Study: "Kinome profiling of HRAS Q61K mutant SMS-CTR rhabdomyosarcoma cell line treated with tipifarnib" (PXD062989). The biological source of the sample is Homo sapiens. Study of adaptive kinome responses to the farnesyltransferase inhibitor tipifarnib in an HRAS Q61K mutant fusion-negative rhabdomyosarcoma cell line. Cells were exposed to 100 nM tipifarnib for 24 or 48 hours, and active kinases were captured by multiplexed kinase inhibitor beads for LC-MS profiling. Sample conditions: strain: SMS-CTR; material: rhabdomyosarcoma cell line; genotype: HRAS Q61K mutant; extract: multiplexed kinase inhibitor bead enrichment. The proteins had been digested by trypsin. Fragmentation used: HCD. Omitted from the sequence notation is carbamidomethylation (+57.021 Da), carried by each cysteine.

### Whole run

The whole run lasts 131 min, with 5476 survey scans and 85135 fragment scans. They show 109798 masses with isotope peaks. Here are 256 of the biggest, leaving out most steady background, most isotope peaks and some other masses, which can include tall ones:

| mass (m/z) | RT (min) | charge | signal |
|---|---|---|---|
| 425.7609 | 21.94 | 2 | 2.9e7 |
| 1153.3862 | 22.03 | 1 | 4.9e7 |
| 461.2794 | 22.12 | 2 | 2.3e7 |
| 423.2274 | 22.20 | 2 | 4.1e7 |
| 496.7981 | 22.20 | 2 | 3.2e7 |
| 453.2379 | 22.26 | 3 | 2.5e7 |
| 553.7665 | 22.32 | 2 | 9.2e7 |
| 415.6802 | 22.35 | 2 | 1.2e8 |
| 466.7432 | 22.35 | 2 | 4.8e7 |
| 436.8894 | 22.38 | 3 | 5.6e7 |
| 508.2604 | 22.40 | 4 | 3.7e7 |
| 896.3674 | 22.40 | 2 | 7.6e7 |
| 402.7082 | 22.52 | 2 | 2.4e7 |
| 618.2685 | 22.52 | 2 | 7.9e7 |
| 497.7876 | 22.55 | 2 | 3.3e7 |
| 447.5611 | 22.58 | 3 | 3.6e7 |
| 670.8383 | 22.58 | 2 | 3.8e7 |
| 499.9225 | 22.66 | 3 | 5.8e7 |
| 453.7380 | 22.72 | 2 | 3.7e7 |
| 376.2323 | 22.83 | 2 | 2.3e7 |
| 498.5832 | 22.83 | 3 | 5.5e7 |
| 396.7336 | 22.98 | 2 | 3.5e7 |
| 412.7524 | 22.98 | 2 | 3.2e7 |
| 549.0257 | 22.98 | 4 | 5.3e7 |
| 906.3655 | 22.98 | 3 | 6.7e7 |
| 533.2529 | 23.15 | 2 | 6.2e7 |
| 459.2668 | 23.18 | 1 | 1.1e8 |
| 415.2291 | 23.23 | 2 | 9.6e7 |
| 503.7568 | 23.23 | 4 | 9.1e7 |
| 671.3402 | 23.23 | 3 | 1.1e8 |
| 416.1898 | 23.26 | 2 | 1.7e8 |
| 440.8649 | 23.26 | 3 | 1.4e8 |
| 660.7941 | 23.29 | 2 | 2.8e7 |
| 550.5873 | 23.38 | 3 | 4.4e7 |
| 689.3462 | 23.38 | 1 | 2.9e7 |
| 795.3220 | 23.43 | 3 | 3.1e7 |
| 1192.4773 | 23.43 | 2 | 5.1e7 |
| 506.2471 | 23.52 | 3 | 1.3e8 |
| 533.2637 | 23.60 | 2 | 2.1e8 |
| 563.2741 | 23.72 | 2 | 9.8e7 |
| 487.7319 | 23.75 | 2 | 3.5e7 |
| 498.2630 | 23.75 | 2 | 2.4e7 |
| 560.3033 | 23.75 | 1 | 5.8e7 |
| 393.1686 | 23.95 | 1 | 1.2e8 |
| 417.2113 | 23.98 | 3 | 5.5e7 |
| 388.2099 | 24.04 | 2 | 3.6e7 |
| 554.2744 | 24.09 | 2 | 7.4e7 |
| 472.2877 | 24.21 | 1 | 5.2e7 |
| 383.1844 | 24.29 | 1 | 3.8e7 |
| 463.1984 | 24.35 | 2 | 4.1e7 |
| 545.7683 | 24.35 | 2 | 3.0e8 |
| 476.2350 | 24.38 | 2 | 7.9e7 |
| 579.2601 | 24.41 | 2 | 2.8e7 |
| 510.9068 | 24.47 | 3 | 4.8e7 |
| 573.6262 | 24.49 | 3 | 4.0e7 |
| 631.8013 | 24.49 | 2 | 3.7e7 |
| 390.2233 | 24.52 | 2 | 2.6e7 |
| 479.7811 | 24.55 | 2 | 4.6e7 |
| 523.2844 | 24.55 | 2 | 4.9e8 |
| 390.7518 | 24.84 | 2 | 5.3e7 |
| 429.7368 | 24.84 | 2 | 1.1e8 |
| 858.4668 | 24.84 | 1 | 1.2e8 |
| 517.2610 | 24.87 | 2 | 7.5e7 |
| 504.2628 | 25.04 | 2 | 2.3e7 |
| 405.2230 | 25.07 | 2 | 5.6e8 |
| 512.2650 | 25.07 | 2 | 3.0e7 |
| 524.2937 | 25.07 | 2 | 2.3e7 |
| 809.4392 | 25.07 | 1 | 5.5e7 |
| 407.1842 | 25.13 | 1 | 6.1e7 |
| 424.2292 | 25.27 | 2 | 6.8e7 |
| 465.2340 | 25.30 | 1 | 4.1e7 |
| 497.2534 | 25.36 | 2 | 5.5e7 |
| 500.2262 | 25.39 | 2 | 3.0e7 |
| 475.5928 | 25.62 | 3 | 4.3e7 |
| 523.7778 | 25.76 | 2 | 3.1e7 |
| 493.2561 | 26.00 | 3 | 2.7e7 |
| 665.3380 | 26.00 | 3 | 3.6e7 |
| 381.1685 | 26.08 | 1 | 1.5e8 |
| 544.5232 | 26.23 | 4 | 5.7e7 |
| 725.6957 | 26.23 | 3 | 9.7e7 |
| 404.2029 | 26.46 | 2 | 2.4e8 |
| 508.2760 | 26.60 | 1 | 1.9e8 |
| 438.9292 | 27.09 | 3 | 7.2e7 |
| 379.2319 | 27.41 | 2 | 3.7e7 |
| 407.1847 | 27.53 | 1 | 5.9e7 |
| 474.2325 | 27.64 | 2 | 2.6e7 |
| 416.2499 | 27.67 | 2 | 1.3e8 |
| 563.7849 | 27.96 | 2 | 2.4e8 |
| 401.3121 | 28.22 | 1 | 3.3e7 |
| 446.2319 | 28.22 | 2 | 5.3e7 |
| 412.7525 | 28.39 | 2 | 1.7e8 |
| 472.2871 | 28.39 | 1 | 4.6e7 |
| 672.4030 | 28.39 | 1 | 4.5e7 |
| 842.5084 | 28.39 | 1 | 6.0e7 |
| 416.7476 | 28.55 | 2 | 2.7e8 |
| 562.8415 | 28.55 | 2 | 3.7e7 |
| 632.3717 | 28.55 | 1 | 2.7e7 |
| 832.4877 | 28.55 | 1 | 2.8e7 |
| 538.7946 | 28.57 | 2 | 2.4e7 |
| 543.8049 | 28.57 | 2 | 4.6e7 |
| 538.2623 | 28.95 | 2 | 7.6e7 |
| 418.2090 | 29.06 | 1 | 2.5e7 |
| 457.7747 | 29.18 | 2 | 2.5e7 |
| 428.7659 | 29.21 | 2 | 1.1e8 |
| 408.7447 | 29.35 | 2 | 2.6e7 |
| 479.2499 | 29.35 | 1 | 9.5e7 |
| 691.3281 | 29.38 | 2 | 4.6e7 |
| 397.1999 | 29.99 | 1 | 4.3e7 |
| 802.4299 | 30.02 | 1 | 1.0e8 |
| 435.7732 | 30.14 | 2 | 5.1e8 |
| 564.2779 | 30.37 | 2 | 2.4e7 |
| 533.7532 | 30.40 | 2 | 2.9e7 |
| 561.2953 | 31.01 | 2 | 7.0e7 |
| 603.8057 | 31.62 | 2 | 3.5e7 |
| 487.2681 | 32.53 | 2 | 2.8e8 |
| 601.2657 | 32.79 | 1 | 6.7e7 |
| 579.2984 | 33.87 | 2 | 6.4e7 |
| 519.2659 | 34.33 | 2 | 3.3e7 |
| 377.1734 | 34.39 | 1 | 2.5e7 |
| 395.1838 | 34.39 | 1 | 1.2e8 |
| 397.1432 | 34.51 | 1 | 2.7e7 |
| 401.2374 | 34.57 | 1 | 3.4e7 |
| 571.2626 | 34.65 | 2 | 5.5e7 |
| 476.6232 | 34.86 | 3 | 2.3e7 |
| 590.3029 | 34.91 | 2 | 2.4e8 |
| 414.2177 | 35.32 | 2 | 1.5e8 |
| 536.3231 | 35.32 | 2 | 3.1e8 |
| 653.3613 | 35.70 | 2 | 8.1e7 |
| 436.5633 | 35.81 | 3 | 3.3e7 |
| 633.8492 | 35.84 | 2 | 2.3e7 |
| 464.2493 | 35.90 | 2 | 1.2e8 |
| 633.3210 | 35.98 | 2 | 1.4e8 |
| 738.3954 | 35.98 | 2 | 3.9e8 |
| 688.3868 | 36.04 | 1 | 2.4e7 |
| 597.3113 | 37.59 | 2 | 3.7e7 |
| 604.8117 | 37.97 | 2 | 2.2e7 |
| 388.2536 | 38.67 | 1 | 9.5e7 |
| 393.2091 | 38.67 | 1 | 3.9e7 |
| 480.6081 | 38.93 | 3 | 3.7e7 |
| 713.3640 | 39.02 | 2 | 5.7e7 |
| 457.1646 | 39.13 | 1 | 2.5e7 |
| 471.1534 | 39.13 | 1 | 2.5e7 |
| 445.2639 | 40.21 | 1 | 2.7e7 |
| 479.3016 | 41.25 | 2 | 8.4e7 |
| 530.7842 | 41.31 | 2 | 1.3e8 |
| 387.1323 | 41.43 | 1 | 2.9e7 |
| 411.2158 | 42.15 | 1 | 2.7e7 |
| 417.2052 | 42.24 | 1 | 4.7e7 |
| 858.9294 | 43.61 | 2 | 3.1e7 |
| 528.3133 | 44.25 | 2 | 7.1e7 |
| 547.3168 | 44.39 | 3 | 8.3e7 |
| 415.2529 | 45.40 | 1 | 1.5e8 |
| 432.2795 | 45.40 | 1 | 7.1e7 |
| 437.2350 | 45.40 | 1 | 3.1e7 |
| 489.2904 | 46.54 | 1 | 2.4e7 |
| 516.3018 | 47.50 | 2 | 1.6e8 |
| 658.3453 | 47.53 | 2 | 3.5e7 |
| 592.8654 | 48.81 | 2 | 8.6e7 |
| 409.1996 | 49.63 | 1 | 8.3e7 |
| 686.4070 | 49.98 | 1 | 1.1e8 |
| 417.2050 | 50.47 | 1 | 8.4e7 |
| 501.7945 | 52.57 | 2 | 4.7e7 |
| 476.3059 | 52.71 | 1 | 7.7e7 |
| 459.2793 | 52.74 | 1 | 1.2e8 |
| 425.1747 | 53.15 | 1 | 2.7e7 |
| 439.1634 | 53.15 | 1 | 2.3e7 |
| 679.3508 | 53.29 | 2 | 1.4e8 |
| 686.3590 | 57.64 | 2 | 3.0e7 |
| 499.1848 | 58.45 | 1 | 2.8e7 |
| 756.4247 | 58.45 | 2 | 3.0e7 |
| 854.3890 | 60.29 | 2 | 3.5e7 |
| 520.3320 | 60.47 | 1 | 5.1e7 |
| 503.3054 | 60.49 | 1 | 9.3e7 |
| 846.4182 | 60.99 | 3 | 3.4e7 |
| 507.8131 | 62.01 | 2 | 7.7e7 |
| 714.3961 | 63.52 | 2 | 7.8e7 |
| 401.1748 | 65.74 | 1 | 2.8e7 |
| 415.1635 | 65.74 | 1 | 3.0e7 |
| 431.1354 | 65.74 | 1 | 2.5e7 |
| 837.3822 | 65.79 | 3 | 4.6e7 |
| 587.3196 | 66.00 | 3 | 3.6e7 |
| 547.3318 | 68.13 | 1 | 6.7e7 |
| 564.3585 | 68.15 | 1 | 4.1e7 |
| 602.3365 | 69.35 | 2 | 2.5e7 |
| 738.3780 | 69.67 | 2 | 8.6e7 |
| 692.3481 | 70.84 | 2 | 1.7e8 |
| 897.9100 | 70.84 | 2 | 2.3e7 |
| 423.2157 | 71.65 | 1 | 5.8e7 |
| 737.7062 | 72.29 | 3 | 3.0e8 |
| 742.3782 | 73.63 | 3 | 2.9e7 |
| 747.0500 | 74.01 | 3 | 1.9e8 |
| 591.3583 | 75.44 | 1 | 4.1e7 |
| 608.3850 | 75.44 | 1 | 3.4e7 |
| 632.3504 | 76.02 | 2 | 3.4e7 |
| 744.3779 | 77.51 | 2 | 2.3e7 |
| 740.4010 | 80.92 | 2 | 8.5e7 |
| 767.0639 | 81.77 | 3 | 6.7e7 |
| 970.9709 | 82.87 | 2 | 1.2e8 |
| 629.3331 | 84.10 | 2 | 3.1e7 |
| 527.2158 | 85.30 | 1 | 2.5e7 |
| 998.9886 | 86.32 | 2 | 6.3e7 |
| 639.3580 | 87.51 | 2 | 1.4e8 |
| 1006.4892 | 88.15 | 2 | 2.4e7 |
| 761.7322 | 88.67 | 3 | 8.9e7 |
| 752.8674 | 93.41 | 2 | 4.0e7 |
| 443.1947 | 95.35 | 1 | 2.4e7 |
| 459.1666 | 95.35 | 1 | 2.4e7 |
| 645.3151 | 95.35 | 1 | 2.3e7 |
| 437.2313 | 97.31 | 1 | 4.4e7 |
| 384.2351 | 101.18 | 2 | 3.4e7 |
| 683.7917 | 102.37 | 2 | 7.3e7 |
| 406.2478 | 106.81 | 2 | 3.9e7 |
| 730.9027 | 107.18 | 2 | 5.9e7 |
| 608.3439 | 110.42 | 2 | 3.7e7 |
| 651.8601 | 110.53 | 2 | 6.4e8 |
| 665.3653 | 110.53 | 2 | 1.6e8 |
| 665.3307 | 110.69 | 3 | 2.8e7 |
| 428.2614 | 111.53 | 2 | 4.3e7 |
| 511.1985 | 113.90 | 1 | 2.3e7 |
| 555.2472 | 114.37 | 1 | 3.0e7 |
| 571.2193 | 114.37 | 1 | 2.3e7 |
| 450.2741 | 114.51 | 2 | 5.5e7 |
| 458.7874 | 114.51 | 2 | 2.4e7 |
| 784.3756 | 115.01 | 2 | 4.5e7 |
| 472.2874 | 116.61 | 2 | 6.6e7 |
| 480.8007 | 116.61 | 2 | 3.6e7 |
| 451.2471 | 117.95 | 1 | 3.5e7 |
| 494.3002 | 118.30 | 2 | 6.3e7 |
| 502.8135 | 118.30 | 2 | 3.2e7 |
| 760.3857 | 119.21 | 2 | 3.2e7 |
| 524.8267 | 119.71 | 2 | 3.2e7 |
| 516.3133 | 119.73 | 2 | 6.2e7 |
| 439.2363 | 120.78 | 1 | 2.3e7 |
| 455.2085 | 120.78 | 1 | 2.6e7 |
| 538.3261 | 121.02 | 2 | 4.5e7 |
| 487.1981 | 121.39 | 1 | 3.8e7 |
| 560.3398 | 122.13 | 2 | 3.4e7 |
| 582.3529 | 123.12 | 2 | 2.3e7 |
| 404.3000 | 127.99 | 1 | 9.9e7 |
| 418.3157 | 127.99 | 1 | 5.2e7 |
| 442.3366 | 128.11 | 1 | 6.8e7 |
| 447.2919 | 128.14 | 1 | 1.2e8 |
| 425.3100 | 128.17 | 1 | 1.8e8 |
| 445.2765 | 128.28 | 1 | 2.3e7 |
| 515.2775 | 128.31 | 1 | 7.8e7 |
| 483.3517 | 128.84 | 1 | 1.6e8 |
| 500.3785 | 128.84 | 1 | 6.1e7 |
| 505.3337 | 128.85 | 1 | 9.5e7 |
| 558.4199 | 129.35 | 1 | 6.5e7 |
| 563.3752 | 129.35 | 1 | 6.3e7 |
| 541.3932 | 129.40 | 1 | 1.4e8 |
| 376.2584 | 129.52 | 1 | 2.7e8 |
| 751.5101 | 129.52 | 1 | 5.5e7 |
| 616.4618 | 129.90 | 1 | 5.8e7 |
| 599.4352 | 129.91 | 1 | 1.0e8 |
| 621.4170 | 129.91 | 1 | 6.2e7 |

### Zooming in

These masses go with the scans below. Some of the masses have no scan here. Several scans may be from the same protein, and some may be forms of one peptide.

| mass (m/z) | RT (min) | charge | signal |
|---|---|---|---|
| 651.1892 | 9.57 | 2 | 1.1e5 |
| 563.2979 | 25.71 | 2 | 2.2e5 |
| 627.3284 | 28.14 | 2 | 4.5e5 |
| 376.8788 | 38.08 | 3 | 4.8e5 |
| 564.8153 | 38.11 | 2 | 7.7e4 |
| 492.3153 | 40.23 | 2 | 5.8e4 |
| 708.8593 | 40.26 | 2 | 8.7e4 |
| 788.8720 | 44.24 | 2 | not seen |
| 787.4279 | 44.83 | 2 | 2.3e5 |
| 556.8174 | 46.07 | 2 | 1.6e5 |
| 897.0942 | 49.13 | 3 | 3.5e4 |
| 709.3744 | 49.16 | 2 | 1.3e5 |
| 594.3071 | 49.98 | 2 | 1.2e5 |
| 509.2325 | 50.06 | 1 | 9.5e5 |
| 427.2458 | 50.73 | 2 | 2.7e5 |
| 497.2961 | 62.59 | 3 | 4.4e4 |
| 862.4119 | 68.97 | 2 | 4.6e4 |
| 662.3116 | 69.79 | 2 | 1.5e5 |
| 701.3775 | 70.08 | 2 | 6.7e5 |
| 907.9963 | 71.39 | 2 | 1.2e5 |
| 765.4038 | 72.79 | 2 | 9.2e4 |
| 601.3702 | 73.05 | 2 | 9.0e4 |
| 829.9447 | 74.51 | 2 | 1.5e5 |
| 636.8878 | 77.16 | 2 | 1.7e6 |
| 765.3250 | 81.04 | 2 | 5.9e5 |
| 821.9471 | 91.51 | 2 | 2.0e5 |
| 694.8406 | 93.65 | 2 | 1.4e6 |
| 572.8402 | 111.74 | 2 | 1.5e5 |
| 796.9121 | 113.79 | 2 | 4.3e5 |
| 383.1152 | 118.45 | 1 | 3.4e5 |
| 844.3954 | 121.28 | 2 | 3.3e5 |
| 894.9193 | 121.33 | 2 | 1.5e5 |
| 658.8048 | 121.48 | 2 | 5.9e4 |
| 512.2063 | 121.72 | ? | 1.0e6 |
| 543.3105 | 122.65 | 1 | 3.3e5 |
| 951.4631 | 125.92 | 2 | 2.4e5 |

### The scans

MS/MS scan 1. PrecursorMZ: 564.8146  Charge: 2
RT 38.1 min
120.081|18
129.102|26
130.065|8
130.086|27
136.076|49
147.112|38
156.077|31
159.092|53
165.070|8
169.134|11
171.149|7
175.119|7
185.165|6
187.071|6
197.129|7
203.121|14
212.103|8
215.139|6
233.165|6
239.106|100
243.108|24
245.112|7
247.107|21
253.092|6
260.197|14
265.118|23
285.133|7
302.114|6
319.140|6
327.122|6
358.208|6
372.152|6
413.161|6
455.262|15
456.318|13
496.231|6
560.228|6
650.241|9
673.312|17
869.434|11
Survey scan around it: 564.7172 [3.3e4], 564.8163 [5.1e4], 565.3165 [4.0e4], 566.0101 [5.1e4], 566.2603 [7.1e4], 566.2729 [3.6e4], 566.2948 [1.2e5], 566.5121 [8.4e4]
Fragment annotation:
147.112: y1
260.197: y2
456.318: y4
413.161: b3
560.228: b4
673.312: b5
869.434: b7
129.102: y1-H2O
130.086: y1-NH3
212.103: b2-CH4SO
496.231: b4-CH4SO
120.081: immonium F
Putative peptide: M(ox)QHFLPVLK [99%]

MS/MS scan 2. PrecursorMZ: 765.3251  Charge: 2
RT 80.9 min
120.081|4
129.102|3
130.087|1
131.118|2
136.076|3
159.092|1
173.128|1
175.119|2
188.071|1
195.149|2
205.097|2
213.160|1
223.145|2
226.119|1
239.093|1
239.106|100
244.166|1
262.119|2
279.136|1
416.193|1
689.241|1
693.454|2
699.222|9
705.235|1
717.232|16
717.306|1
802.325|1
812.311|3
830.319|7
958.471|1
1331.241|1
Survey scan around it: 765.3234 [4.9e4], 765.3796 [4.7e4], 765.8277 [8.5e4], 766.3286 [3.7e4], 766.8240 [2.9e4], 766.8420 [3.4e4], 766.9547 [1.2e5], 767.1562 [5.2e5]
Fragment annotation: no ion series assigned
Putative peptide: no peptide assigned

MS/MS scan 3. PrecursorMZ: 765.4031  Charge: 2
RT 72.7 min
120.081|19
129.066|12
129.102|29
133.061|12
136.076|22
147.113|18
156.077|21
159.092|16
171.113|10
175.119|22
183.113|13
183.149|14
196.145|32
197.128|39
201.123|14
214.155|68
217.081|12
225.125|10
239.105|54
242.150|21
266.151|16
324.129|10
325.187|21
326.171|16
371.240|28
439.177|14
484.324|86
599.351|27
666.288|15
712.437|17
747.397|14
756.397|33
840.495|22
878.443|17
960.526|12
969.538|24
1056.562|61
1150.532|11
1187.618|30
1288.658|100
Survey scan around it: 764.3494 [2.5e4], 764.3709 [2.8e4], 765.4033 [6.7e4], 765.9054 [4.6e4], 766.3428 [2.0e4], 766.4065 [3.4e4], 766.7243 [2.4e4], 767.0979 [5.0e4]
Fragment annotation:
175.119: y1
371.240: y3
484.324: y4
599.351: y5
712.437: y6
840.495: y7
969.538: y8
1056.562: y9
1187.618: y10
1288.658: y11
242.150: b2
225.125: b2-NH3
325.187: b3-H2O
326.171: b3-NH3
214.155: a2
756.397: precursor-H2O²⁺
197.128: internal PV
217.081: internal SE
Putative peptide: QITMSEQLDLPVR [99%]

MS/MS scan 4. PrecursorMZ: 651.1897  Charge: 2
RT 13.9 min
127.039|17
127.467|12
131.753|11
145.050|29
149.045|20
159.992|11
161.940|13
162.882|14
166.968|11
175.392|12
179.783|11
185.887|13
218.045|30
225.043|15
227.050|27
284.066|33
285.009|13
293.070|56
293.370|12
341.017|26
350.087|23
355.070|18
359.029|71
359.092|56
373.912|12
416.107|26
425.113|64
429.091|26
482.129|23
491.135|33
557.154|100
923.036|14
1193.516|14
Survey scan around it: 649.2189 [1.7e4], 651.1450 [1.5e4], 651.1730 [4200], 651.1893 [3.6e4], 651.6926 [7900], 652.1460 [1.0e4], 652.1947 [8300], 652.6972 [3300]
Fragment annotation: no ion series assigned
Putative peptide: unassigned

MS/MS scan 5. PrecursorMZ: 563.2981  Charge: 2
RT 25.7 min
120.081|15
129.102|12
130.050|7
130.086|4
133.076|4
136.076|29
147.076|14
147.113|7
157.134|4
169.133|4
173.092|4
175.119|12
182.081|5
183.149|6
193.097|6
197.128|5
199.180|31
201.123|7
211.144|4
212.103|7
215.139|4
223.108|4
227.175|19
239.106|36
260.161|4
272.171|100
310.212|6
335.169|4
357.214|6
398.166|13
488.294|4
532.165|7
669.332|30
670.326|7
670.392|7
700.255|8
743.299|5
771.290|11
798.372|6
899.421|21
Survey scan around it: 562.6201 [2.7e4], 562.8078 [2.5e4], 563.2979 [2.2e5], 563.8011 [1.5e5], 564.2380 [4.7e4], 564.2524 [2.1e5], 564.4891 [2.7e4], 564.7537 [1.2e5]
Fragment annotation:
175.119: y1
272.171: y2
669.332: y6
335.169: y6²⁺
798.372: y7
899.421: y8
227.175: b2
310.212: b3-H2O
199.180: a2
197.128: internal LT-H2O
212.103: internal PN
215.139: internal LT
398.166: internal PNAD
Putative peptide: ILTEPNADPR [99%]

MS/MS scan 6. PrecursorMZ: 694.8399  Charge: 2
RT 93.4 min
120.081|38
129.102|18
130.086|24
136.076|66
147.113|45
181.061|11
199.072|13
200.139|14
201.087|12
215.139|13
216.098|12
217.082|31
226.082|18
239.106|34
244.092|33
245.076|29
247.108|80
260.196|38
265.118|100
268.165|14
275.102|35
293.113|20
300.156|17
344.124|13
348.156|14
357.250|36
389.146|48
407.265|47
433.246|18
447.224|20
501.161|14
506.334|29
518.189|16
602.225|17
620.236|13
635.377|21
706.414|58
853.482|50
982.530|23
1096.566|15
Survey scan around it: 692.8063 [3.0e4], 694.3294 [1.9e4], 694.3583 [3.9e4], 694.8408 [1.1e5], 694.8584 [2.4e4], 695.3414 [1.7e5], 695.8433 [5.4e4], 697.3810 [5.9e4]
Fragment annotation:
147.113: y1
260.196: y2
407.265: y3
506.334: y4
635.377: y5
706.414: y6
853.482: y7
982.530: y8
1096.566: y9
293.113: b2
129.102: y1-H2O
130.086: y1-NH3
275.102: b2-H2O
389.146: b3-H2O
518.189: b4-H2O
265.118: a2
201.087: internal AE
216.098: internal NE-CO
226.082: internal NE-H2O
244.092: internal NE
300.156: internal AEV
348.156: internal EFA
447.224: internal FAEV
120.081: immonium F
136.076: immonium Y
Putative peptide: EYNEFAEVFLK [99%]

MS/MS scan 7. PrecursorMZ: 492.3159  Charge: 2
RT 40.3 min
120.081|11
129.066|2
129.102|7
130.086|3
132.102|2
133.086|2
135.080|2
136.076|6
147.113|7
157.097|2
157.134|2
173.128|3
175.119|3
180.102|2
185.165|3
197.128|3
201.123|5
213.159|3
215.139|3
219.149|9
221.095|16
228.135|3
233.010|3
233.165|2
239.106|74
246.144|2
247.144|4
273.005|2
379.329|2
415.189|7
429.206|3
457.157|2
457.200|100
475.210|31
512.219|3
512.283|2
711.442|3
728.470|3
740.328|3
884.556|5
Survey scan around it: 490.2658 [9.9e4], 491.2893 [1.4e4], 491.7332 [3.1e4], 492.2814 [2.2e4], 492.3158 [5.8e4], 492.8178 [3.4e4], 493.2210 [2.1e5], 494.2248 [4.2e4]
Fragment annotation:
147.113: y1
728.470: y6
884.556: y8
157.097: b2
512.283: b5
130.086: y1-NH3
711.442: y6-NH3
129.102: a2
Putative peptide: VGVQQVLLK [85%]

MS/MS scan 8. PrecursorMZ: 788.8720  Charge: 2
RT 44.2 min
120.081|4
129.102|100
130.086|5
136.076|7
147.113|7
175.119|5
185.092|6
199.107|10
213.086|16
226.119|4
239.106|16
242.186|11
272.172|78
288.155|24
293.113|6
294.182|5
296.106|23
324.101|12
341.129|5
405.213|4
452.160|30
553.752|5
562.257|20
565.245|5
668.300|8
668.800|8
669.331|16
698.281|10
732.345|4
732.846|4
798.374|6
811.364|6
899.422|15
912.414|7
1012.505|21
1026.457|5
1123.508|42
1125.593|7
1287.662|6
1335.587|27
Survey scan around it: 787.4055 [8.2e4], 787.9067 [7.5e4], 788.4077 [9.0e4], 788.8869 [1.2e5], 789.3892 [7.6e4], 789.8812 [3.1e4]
Relative to scan 5, this peptide measures about 451.15 Da heavier. Recurring here: scan 5's y1, y2, y6, y7 and y8.
Fragment annotation:
175.119: y1
272.172: y2
669.331: y6
798.374: y7
899.422: y8
1012.505: y9
1125.593: y10
324.101: b2
452.160: b3
565.245: b4
296.106: a2
405.213: internal YQI
136.076: immonium Y
Putative peptide: CYQILTEPNADPR [99%]

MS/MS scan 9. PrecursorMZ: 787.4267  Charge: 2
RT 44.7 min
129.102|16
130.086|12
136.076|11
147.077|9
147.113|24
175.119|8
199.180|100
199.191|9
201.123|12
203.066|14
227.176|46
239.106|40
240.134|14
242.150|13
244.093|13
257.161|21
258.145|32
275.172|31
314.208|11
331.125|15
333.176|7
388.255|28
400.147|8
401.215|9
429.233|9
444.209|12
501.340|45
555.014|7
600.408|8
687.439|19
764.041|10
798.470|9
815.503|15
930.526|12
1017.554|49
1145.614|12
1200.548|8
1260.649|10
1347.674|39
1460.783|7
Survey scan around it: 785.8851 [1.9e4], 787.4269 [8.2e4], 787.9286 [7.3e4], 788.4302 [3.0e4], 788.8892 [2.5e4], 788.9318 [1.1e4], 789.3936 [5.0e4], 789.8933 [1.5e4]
Fragment annotation:
147.113: y1
275.172: y2
388.255: y3
501.340: y4
600.408: y5
687.439: y6
815.503: y7
930.526: y8
1017.554: y9
1145.614: y10
1260.649: y11
1347.674: y12
227.176: b2
314.208: b3
429.233: b4
129.102: y1-H2O
130.086: y1-NH3
257.161: y2-H2O
258.145: y2-NH3
798.470: y7-NH3
199.180: a2
201.123: internal LS
203.066: internal SD
242.150: internal IQ
244.093: internal DQ
331.125: internal SDQ
444.209: internal LSDQ
Putative peptide: LLSDQSDQSVLIQK [99%]

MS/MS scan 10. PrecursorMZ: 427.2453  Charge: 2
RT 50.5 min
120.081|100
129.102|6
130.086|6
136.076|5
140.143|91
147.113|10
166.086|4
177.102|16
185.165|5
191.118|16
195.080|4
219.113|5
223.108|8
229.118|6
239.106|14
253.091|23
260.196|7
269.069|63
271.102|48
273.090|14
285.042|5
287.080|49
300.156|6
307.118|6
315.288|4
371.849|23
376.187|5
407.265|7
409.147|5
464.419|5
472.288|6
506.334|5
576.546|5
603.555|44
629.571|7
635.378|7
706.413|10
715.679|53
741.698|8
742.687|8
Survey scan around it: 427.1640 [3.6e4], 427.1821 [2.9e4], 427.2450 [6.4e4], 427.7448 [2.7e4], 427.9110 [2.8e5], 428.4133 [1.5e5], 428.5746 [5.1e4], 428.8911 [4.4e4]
Relative to scan 6, this peptide measures about 535.19 Da lighter. Recurring here: that scan's y1, y2, y3, y4, y5 and y6.
Fragment annotation:
147.113: y1
260.196: y2
407.265: y3
506.334: y4
635.378: y5
706.413: y6
219.113: b2
129.102: y1-H2O
130.086: y1-NH3
191.118: a2
300.156: internal AEV
376.187: internal EVF
120.081: immonium F
Putative peptide: FAEVFLK [95%]

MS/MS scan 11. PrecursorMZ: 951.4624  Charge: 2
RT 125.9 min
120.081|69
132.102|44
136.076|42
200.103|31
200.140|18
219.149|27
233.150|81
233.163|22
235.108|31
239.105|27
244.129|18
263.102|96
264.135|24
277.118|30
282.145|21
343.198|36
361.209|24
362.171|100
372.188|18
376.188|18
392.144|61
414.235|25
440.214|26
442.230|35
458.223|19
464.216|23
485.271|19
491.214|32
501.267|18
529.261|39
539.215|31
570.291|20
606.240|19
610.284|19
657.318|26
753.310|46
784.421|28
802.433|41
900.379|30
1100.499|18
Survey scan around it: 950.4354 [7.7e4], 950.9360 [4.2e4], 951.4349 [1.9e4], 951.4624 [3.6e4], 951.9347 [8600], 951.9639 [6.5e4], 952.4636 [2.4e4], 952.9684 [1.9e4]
Fragment annotation:
132.102: y1
233.150: y2
361.209: y3
802.433: y8
263.102: b2
362.171: b3
753.310: b6
900.379: b7
1100.499: b9
343.198: y3-H2O
414.235: y4-H2O
485.271: y5-H2O
784.421: y8-H2O
235.108: a2
200.103: internal AQ
244.129: internal TAA
277.118: internal FE
372.188: internal TAAQ
376.188: internal VFE
392.144: internal FED
442.230: internal PTTAA
491.214: internal DVFE
539.215: internal FEDF
570.291: internal PTTAAQ
120.081: immonium F
Putative peptide: FDVFEDFISPTTAAQTL [99%]

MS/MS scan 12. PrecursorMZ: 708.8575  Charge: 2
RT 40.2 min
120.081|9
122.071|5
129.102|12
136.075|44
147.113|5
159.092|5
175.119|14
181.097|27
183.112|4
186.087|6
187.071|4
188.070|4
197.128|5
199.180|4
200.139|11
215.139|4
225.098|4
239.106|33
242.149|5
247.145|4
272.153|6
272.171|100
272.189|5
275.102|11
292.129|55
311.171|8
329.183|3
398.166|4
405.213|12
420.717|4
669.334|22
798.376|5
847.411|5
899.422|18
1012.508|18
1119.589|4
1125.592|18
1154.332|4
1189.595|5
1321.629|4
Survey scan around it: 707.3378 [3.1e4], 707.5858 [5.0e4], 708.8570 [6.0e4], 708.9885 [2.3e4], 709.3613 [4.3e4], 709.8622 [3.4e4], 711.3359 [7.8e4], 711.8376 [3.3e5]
Against scan 8, the neutral mass is about 160.03 Da lighter. Recurring here: that scan's y1, y2, y6, y7, y8, y9 and y10. Moved by the same mass: that scan's b3 to 292.129 (b2 here), b4 to 405.213 (b3 here).
Fragment annotation:
175.119: y1
272.171: y2
669.334: y6
798.376: y7
899.422: y8
1012.508: y9
1125.592: y10
292.129: b2
405.213: b3
275.102: b2-NH3
186.087: internal NA
187.071: internal AD
197.128: internal LT-H2O
215.139: internal LT
242.149: internal QI
398.166: internal PNAD
136.075: immonium Y
Putative peptide: YQILTEPNADPR [99%]

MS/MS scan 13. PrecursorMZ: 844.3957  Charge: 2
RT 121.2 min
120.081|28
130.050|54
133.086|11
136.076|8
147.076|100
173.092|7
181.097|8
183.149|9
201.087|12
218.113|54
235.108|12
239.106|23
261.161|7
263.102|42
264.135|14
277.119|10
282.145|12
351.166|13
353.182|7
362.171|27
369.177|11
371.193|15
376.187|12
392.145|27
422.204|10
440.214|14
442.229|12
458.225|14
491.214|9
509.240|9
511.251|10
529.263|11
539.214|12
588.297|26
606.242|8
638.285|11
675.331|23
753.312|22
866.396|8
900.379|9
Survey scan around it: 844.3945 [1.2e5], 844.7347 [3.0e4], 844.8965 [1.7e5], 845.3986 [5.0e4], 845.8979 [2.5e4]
Compared with scan 11, the neutral mass is about 214.13 Da lighter. Recurring here: that scan's b2, b3, b6 and b7. Shifted by that mass: scan 11's y3 to 147.076 (y1 here), y8 to 588.297 (y6 here).
Fragment annotation:
147.076: y1
218.113: y2
588.297: y6
675.331: y7
263.102: b2
362.171: b3
509.240: b4
638.285: b5
753.312: b6
900.379: b7
130.050: y1-NH3
201.087: y2-NH3
235.108: a2
173.092: internal TA
261.161: internal FI
277.119: internal FE
371.193: internal PTTA
376.187: internal VFE
392.145: internal FED
442.229: internal PTTAA
491.214: internal DVFE
539.214: internal FEDF
120.081: immonium F
Putative peptide: FDVFEDFISPTTAAQ [99%]

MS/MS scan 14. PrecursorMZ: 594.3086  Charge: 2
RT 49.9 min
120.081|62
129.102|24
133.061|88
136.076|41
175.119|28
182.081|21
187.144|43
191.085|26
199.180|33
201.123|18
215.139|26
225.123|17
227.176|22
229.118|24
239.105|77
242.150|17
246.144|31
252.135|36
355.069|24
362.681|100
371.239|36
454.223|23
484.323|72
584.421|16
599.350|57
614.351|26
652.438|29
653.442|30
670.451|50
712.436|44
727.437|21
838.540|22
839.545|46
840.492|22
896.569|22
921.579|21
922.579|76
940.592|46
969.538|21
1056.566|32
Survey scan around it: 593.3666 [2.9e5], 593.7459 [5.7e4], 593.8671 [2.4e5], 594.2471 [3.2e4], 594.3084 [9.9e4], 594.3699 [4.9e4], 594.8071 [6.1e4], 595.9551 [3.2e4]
Compared with scan 3, the neutral mass is about 342.19 Da lighter. Shared peaks include that scan's y1, y3, y4, y5, y6, y7, y8 and y9.
Fragment annotation:
175.119: y1
371.239: y3
484.323: y4
599.350: y5
712.436: y6
840.492: y7
969.538: y8
1056.566: y9
191.085: a2
Putative peptide: MSEQLDLPVR [99%]

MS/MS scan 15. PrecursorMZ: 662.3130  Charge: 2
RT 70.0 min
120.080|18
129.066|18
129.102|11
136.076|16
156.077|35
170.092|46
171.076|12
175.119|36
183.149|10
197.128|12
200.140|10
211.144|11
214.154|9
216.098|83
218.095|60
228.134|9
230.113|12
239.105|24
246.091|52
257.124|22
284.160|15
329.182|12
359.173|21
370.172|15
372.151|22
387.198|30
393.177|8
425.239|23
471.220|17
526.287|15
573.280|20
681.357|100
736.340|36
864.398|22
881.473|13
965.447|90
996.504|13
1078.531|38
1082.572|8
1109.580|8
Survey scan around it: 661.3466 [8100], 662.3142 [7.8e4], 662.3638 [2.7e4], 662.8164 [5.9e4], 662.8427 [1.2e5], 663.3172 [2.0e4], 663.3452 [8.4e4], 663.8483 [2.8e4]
Fragment annotation:
175.119: y1
387.198: y3
573.280: y4
736.340: y5
864.398: y6
965.447: y7
1078.531: y8
246.091: b2
359.173: b3
370.172: y3-NH3
218.095: a2
230.113: internal TQ
393.177: internal TQY
136.076: immonium Y
Putative peptide: NMITQYWPDR [99%]

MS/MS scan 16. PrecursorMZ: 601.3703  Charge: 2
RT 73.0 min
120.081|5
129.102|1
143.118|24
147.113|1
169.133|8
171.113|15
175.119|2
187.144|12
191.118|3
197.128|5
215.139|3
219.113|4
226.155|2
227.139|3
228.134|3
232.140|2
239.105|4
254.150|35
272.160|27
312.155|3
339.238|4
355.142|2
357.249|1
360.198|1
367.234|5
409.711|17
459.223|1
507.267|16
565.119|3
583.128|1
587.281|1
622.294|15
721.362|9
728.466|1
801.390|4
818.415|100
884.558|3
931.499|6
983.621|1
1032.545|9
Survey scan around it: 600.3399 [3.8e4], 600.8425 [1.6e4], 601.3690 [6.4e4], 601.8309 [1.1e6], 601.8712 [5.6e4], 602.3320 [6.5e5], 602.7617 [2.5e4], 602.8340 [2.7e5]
Compared with scan 7, this peptide measures about 218.11 Da heavier. The peaks in common include scan 7's y1, y6 and y8.
Fragment annotation:
147.113: y1
728.466: y6
884.558: y8
983.621: y9
219.113: b2
129.102: y1-H2O
191.118: a2
120.081: immonium F
Putative peptide: FAVGVQQVLLK [65%]

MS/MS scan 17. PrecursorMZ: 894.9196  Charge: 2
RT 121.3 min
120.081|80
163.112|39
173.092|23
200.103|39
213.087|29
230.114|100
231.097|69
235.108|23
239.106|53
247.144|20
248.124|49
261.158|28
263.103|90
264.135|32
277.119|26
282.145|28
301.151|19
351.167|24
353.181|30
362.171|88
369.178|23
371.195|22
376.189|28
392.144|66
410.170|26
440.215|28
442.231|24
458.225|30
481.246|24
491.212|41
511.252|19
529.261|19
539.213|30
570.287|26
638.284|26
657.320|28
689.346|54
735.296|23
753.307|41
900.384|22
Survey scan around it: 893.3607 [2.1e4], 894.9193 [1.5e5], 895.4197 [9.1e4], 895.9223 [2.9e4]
Compared with scan 13, this peptide measures about 101.05 Da heavier. The peaks in common include that scan's b2, b3, b5, b6 and b7. Moved by the same mass: that scan's y1 to 248.124 (y2 here), y6 to 689.346 (y7 here).
Fragment annotation:
248.124: y2
689.346: y7
263.103: b2
362.171: b3
638.284: b5
753.307: b6
900.384: b7
230.114: y2-H2O
231.097: y2-NH3
301.151: y3-H2O
735.296: b6-H2O
235.108: a2
173.092: internal TA
200.103: internal AQ
247.144: internal VF
261.158: internal FI
277.119: internal FE
371.195: internal PTTA
376.189: internal VFE
392.144: internal FED
442.231: internal PTTAA
491.212: internal DVFE
539.213: internal FEDF
570.287: internal PTTAAQ
120.081: immonium F
Putative peptide: FDVFEDFISPTTAAQT [90%]

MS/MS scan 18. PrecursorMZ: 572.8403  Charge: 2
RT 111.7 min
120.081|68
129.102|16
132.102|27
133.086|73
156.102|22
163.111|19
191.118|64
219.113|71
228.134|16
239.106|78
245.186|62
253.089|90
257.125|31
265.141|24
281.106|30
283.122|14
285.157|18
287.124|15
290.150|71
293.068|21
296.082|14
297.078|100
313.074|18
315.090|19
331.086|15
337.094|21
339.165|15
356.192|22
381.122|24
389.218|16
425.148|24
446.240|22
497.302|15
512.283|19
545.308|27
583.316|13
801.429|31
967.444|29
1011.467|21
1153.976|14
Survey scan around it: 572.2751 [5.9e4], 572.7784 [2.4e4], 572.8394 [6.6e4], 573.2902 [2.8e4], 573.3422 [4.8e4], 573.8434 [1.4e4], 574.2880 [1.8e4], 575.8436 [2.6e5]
Fragment annotation:
132.102: y1
245.186: y2
219.113: b2
290.150: b3
389.218: b4
446.240: b5
545.308: b6
801.429: b8
191.118: a2
228.134: internal AVG
285.157: internal GVQ
356.192: internal VQQ
120.081: immonium F
Putative peptide: AFAVGVQQVLL [99%]

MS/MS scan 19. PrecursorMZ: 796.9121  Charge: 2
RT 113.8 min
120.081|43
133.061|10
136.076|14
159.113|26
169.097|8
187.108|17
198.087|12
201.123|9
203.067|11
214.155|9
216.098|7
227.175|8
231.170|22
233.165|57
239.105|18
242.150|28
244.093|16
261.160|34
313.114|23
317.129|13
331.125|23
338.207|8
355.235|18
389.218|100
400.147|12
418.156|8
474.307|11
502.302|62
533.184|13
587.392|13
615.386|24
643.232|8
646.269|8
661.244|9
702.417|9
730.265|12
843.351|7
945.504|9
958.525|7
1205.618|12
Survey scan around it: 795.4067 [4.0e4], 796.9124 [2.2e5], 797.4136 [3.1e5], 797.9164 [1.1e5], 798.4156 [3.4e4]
Fragment annotation:
231.170: y2
261.160: b2
389.218: b3
502.302: b4
615.386: b5
702.417: b6
945.504: b8
233.165: a2
474.307: a4
587.392: a5
159.113: internal SV-CO
169.097: internal SV-H2O
187.108: internal SV
198.087: internal QS-H2O
201.123: internal LS
203.067: internal SD
214.155: internal IQ-CO
216.098: internal QS
227.175: internal LL
242.150: internal IQ
244.093: internal DQ
313.114: internal SDQ-H2O
331.125: internal SDQ
355.235: internal IQL
418.156: internal SDQS
120.081: immonium F
Putative peptide: FIQLLSDQSDQSVL [99%]

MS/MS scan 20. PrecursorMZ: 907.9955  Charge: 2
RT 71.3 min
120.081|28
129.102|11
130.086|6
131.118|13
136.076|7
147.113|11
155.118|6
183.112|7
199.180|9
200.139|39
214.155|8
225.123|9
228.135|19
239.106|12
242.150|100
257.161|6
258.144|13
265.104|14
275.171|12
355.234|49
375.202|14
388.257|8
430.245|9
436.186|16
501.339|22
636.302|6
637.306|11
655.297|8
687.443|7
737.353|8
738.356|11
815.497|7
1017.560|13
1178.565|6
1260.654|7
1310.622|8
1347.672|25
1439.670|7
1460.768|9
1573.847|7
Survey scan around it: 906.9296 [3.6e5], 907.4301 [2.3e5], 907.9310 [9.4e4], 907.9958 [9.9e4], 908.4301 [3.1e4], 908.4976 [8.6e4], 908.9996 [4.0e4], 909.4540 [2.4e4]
Compared with scan 9, the neutral mass is about 241.14 Da heavier. Recurring here: that scan's y2, y3, y4, y6, y7, y9, y11 and y12.
Fragment annotation:
147.113: y1
275.171: y2
388.257: y3
501.339: y4
687.443: y6
815.497: y7
1017.560: y9
1260.654: y11
1347.672: y12
1460.768: y13
1573.847: y14
242.150: b2
355.234: b3
129.102: y1-H2O
130.086: y1-NH3
257.161: y2-H2O
258.144: y2-NH3
225.123: b2-NH3
214.155: a2
Putative peptide: IQLLSDQSDQSVLIQK [99%]

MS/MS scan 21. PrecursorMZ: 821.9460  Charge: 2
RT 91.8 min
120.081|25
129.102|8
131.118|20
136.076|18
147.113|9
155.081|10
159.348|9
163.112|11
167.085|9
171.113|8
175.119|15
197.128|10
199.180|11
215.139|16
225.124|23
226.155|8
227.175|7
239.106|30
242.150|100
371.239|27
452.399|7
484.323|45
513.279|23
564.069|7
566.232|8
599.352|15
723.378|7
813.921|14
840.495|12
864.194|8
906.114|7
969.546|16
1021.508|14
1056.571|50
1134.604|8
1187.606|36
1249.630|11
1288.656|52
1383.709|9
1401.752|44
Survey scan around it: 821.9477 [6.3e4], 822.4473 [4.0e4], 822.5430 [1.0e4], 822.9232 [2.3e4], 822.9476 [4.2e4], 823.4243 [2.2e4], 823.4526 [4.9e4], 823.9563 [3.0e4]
Relative to scan 3, the neutral mass is about 113.09 Da heavier. Recurring here: scan 3's y3, y4, y5, y7, y8, y9, y10 and y11.
Fragment annotation:
175.119: y1
371.239: y3
484.323: y4
599.352: y5
840.495: y7
969.546: y8
1056.571: y9
1187.606: y10
1288.656: y11
1401.752: y12
242.150: b2
225.124: b2-NH3
197.128: internal PV
215.139: internal IT
Putative peptide: LQITMSEQLDLPVR [99%]

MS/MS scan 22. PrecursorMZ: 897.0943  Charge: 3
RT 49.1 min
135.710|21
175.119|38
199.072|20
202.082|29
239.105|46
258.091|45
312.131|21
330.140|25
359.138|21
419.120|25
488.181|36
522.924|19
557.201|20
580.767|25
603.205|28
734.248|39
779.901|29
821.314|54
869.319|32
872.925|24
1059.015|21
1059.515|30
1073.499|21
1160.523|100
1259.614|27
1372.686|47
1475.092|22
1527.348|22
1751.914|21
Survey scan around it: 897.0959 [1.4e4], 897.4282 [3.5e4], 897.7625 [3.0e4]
Fragment annotation:
175.119: y1
1073.499: y10
1160.523: y11
580.767: y11²⁺
1259.614: y12
1372.686: y13
779.901: y15²⁺
872.925: y17²⁺
1059.015: y21²⁺
202.082: b2
330.140: b3
312.131: b3-H2O
1059.515: y21²⁺ isotope
Putative peptide: NSQSGVDSGIGESVLVSSGTHTVNSDR [90%]

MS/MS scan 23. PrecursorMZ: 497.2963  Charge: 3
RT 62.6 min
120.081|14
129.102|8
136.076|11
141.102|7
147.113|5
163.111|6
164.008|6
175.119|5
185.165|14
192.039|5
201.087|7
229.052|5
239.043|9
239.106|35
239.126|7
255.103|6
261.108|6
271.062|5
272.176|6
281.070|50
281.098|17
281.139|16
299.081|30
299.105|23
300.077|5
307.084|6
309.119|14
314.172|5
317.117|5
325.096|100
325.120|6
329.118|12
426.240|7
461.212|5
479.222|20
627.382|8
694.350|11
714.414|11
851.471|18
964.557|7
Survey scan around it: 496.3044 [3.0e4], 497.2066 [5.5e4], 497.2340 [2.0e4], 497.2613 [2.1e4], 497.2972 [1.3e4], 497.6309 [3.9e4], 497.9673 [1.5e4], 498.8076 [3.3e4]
Fragment annotation:
175.119: y1
627.382: y5
714.414: y6
851.471: y7
426.240: y7²⁺
964.557: y8
185.165: a2
Putative peptide: IVEAIIHSPELIR [90%]

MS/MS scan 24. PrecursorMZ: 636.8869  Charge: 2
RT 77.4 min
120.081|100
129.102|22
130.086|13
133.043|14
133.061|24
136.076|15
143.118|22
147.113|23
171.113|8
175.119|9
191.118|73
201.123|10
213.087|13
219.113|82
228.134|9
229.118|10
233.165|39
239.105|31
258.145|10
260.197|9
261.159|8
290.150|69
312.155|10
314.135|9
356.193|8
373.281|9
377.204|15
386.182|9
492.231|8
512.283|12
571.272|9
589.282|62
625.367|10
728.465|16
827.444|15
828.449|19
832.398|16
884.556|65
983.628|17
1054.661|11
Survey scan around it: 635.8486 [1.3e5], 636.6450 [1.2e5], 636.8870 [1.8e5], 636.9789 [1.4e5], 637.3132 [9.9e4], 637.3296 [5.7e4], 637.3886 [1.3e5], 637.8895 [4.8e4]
Against scan 18, the neutral mass is about 128.09 Da heavier. The peaks in common include that scan's b2 and b3. Moved by the same mass: scan 18's y1 to 260.197 (y2 here), y2 to 373.281 (y3 here).
Fragment annotation:
147.113: y1
260.197: y2
373.281: y3
728.465: y6
884.556: y8
983.628: y9
1054.661: y10
219.113: b2
290.150: b3
129.102: y1-H2O
130.086: y1-NH3
191.118: a2
143.118: internal AV-CO
171.113: internal AV
228.134: internal VQ
356.193: internal VQQ
120.081: immonium F
Putative peptide: AFAVGVQQVLLK [99%]

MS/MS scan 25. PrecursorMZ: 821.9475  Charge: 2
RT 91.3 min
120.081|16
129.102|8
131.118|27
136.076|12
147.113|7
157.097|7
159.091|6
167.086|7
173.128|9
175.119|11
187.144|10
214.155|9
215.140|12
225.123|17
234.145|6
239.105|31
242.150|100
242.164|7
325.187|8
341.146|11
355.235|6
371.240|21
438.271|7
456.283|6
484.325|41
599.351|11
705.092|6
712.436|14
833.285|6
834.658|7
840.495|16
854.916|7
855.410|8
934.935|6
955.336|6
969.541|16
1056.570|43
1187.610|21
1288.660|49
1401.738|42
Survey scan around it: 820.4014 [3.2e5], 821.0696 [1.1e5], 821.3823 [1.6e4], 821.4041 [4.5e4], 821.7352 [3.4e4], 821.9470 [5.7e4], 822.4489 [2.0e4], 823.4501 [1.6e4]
The same precursor as scan 21. Shared peaks include scan 21's y4, y5, y7, y8, y9, y10, y11 and y12.
Fragment annotation:
175.119: y1
371.240: y3
484.325: y4
599.351: y5
712.436: y6
840.495: y7
969.541: y8
1056.570: y9
1187.610: y10
1288.660: y11
1401.738: y12
242.150: b2
355.235: b3
456.283: b4
225.123: b2-NH3
438.271: b4-H2O
214.155: a2
187.144: internal IT-CO
215.140: internal IT
Putative peptide: LQITMSEQLDLPVR [99%]

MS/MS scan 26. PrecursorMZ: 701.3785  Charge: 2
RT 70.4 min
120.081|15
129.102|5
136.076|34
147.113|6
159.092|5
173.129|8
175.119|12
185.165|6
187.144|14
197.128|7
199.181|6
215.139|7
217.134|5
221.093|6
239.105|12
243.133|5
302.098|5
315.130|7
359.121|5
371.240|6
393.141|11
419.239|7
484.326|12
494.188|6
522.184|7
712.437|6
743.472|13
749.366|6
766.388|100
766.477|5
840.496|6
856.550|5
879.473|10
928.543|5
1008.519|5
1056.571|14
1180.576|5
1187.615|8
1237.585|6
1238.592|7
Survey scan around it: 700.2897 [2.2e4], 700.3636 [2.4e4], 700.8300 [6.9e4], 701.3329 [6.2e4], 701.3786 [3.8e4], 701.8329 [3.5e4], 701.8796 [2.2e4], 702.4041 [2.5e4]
Compared with scan 3, this peptide measures about 128.05 Da lighter. The peaks in common include that scan's y1, y3, y4, y6, y7, y9 and y10.
Fragment annotation:
175.119: y1
371.240: y3
484.326: y4
712.437: y6
840.496: y7
1056.571: y9
1187.615: y10
215.139: b2
197.128: b2-H2O
187.144: a2
Putative peptide: ITMSEQLDLPVR [90%]

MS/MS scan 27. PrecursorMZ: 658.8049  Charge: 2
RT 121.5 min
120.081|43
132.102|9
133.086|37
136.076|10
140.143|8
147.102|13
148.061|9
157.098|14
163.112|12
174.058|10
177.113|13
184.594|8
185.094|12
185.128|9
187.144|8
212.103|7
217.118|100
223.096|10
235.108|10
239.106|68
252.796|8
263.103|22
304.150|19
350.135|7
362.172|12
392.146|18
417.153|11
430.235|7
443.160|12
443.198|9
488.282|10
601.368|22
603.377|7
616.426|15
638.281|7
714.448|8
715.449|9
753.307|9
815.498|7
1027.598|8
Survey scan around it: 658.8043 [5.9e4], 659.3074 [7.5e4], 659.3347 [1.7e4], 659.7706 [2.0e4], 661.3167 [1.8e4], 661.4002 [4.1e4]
Against scan 13, this peptide measures about 371.18 Da lighter. The peaks in common include scan 13's b2, b3, b5 and b6. Shifted by that mass: that scan's y6 to 217.118 (y2 here), y7 to 304.150 (y3 here).
Fragment annotation:
217.118: y2
304.150: y3
263.103: b2
362.172: b3
638.281: b5
753.307: b6
235.108: a2
392.146: internal FED
120.081: immonium F
Putative peptide: FDVFEDFISPT [99%]

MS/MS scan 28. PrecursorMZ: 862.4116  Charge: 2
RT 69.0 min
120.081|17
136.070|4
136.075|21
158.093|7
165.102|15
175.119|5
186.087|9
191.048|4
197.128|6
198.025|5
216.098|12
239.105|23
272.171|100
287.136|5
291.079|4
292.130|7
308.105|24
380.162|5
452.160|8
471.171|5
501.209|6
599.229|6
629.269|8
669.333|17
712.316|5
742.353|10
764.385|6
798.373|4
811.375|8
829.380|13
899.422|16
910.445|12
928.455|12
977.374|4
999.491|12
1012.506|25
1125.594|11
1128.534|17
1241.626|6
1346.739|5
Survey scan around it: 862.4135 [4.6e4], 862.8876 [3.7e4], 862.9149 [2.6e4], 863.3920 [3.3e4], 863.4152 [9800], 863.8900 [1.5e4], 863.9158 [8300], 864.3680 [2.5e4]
Against scan 8, the neutral mass is about 147.08 Da heavier. The peaks in common include scan 8's y1, y2, y6, y7, y8, y9 and y10. Moved by the same mass: scan 8's b2 to 471.171 (b3 here), b3 to 599.229 (b4 here), b4 to 712.316 (b5 here).
Fragment annotation:
175.119: y1
272.171: y2
669.333: y6
798.373: y7
899.422: y8
1012.506: y9
1125.594: y10
308.105: b2
471.171: b3
599.229: b4
712.316: b5
158.093: y1-NH3
186.087: internal NA
292.130: internal YQ
452.160: internal CYQ
120.081: immonium F
136.075: immonium Y
Putative peptide: FCYQILTEPNADPR [99%]

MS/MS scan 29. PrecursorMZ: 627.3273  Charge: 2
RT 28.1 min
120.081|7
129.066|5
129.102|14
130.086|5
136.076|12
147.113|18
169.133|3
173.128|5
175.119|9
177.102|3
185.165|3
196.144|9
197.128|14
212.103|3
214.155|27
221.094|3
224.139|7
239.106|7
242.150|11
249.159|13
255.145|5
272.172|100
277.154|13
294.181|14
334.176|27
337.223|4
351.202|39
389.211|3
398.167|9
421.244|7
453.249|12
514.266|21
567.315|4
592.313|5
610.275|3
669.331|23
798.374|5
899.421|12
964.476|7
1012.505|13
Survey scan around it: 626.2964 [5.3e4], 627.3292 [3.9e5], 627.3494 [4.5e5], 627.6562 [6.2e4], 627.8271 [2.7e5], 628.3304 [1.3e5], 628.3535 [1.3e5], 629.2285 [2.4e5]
Relative to scan 5, this peptide measures about 128.06 Da heavier. Shared peaks include that scan's y1, y2, y6, y7 and y8.
Fragment annotation:
175.119: y1
272.172: y2
669.331: y6
798.374: y7
899.421: y8
1012.505: y9
242.150: b2
255.145: y2-NH3
224.139: b2-H2O
337.223: b3-H2O
567.315: b5-H2O
964.476: b9-H2O
214.155: a2
212.103: internal PN
398.167: internal PNAD
Putative peptide: QILTEPNADPR [99%]

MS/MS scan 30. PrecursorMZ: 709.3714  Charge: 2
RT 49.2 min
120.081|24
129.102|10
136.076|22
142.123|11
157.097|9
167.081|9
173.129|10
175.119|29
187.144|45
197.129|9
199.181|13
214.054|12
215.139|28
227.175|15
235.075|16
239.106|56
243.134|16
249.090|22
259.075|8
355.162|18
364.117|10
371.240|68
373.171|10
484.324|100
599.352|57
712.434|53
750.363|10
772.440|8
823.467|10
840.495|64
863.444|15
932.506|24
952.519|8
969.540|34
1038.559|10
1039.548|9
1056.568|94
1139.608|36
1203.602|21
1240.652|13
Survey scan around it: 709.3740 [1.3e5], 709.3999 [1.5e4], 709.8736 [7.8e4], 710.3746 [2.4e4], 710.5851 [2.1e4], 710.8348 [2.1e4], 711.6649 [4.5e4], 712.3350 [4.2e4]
Against scan 26, this peptide measures about 15.99 Da heavier. The peaks in common include that scan's b2, y1, y3, y4, y6, y7 and y9. Shifted by that mass: that scan's y10 to 1203.602.
Fragment annotation:
175.119: y1
371.240: y3
484.324: y4
599.352: y5
712.434: y6
840.495: y7
969.540: y8
1056.568: y9
1203.602: y10
215.139: b2
823.467: y7-NH3
952.519: y8-NH3
1038.559: y9-H2O
1039.548: y9-NH3
1139.608: y10-CH4SO
1240.652: y11-CH4SO
197.129: b2-H2O
187.144: a2
235.075: internal M(ox)S
249.090: internal TM(ox)
364.117: internal M(ox)SE
Putative peptide: ITM(ox)SEQLDLPVR [99%]

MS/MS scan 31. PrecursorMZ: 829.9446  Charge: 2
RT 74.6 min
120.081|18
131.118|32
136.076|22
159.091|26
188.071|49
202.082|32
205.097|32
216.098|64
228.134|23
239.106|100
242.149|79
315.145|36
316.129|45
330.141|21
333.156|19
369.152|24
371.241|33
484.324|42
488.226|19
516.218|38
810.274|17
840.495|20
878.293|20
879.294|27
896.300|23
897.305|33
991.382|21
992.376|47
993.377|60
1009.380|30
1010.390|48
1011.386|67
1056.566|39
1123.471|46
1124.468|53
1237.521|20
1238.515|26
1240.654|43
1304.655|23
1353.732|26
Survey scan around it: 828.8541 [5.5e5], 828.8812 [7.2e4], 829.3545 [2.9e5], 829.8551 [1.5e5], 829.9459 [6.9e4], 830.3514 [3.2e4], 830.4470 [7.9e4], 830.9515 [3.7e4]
Relative to scan 25, this peptide measures about 15.99 Da heavier. Recurring here: scan 25's b2, y3, y4, y7 and y9. Shifted by that mass: that scan's y11 to 1304.655.
Fragment annotation:
371.241: y3
484.324: y4
840.495: y7
1056.566: y9
1304.655: y11
242.149: b2
1240.654: y11-CH4SO
1353.732: y12-CH4SO
Putative peptide: LQITM(ox)SEQLDLPVR [90%]

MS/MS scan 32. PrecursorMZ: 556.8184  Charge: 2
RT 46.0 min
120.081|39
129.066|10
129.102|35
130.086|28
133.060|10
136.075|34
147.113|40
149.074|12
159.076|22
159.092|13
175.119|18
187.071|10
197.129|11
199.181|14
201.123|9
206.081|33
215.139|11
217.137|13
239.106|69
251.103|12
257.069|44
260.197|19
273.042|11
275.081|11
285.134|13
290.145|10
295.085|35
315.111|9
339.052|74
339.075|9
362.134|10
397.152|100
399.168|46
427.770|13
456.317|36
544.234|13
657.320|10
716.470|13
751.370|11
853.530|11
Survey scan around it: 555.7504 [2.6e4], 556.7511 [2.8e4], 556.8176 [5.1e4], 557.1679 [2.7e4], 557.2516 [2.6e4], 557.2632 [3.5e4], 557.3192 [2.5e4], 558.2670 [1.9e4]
Compared with scan 1, the neutral mass is about 15.99 Da lighter. The peaks in common include scan 1's y1, y2 and y4. Shifted by that mass: that scan's b4 to 544.234, b5 to 657.320.
Fragment annotation:
147.113: y1
260.197: y2
456.317: y4
716.470: y6
853.530: y7
544.234: b4
657.320: b5
129.102: y1-H2O
130.086: y1-NH3
120.081: immonium F
Putative peptide: MQHFLPVLK [99%]

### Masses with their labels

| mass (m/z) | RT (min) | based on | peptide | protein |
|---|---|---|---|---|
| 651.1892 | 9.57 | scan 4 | no label | - |
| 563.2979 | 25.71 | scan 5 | ILTEPNADPR | IPO7 |
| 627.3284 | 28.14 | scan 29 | QILTEPNADPR | IPO7 |
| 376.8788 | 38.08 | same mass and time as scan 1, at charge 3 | M(ox)QHFLPVLK | IPO7 |
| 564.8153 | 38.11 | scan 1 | M(ox)QHFLPVLK | IPO7 |
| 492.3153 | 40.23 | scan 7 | VGVQQVLLK | IPO7 |
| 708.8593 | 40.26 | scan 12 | YQILTEPNADPR | IPO7 |
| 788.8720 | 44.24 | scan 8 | CYQILTEPNADPR | IPO7 |
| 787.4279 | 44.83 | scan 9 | LLSDQSDQSVLIQK | IPO7 |
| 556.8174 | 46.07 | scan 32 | MQHFLPVLK | IPO7 |
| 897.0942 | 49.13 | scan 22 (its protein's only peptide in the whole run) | NSQSGVDSGIGESVLVSSGTHTVNSDR | STRADB (rests on one peptide) |
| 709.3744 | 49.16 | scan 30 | ITM(ox)SEQLDLPVR | IPO7 |
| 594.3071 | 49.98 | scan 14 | MSEQLDLPVR | IPO7 |
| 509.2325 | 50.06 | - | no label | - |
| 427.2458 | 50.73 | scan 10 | FAEVFLK | IPO7 |
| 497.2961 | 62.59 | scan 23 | IVEAIIHSPELIR | IPO7 |
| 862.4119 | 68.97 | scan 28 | FCYQILTEPNADPR | IPO7 |
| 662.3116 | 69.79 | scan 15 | NMITQYWPDR | IPO7 |
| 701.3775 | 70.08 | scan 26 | ITMSEQLDLPVR | IPO7 |
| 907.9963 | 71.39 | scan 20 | IQLLSDQSDQSVLIQK | IPO7 |
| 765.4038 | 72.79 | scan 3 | QITMSEQLDLPVR | IPO7 |
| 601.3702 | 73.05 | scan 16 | FAVGVQQVLLK (uncertain) | IPO7, if the peptide is right |
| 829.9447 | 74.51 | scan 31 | LQITM(ox)SEQLDLPVR | IPO7 |
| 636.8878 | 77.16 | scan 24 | AFAVGVQQVLLK | IPO7 |
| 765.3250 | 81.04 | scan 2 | no label | - |
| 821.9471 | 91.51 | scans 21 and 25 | LQITMSEQLDLPVR | IPO7 |
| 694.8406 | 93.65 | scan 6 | EYNEFAEVFLK | IPO7 |
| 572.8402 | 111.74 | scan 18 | AFAVGVQQVLL | IPO7 |
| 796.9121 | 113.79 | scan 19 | FIQLLSDQSDQSVL | IPO7 |
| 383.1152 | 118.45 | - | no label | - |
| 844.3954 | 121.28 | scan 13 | FDVFEDFISPTTAAQ | IPO7 |
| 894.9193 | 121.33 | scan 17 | FDVFEDFISPTTAAQT | IPO7 |
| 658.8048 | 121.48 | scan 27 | FDVFEDFISPT | IPO7 |
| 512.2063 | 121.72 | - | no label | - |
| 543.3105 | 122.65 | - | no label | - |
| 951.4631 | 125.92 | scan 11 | FDVFEDFISPTTAAQTL | IPO7 |

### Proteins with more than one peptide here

- Scans 1, 3, 5, 6, 7, 8, 9, 10, 11, 12, 13, 14, 15, 17, 18, 19, 20, 21, 23, 24, 25, 26, 27, 28, 29, 30, 31 and 32: 24 peptides of Importin-7 (IPO7, O95373). These scans cover residues 40-53, 62-71, 95-107, 174-182, 185-201, 284-306, 380-396 and 414-427 of its 1038 residues. Scan 16 may belong here too.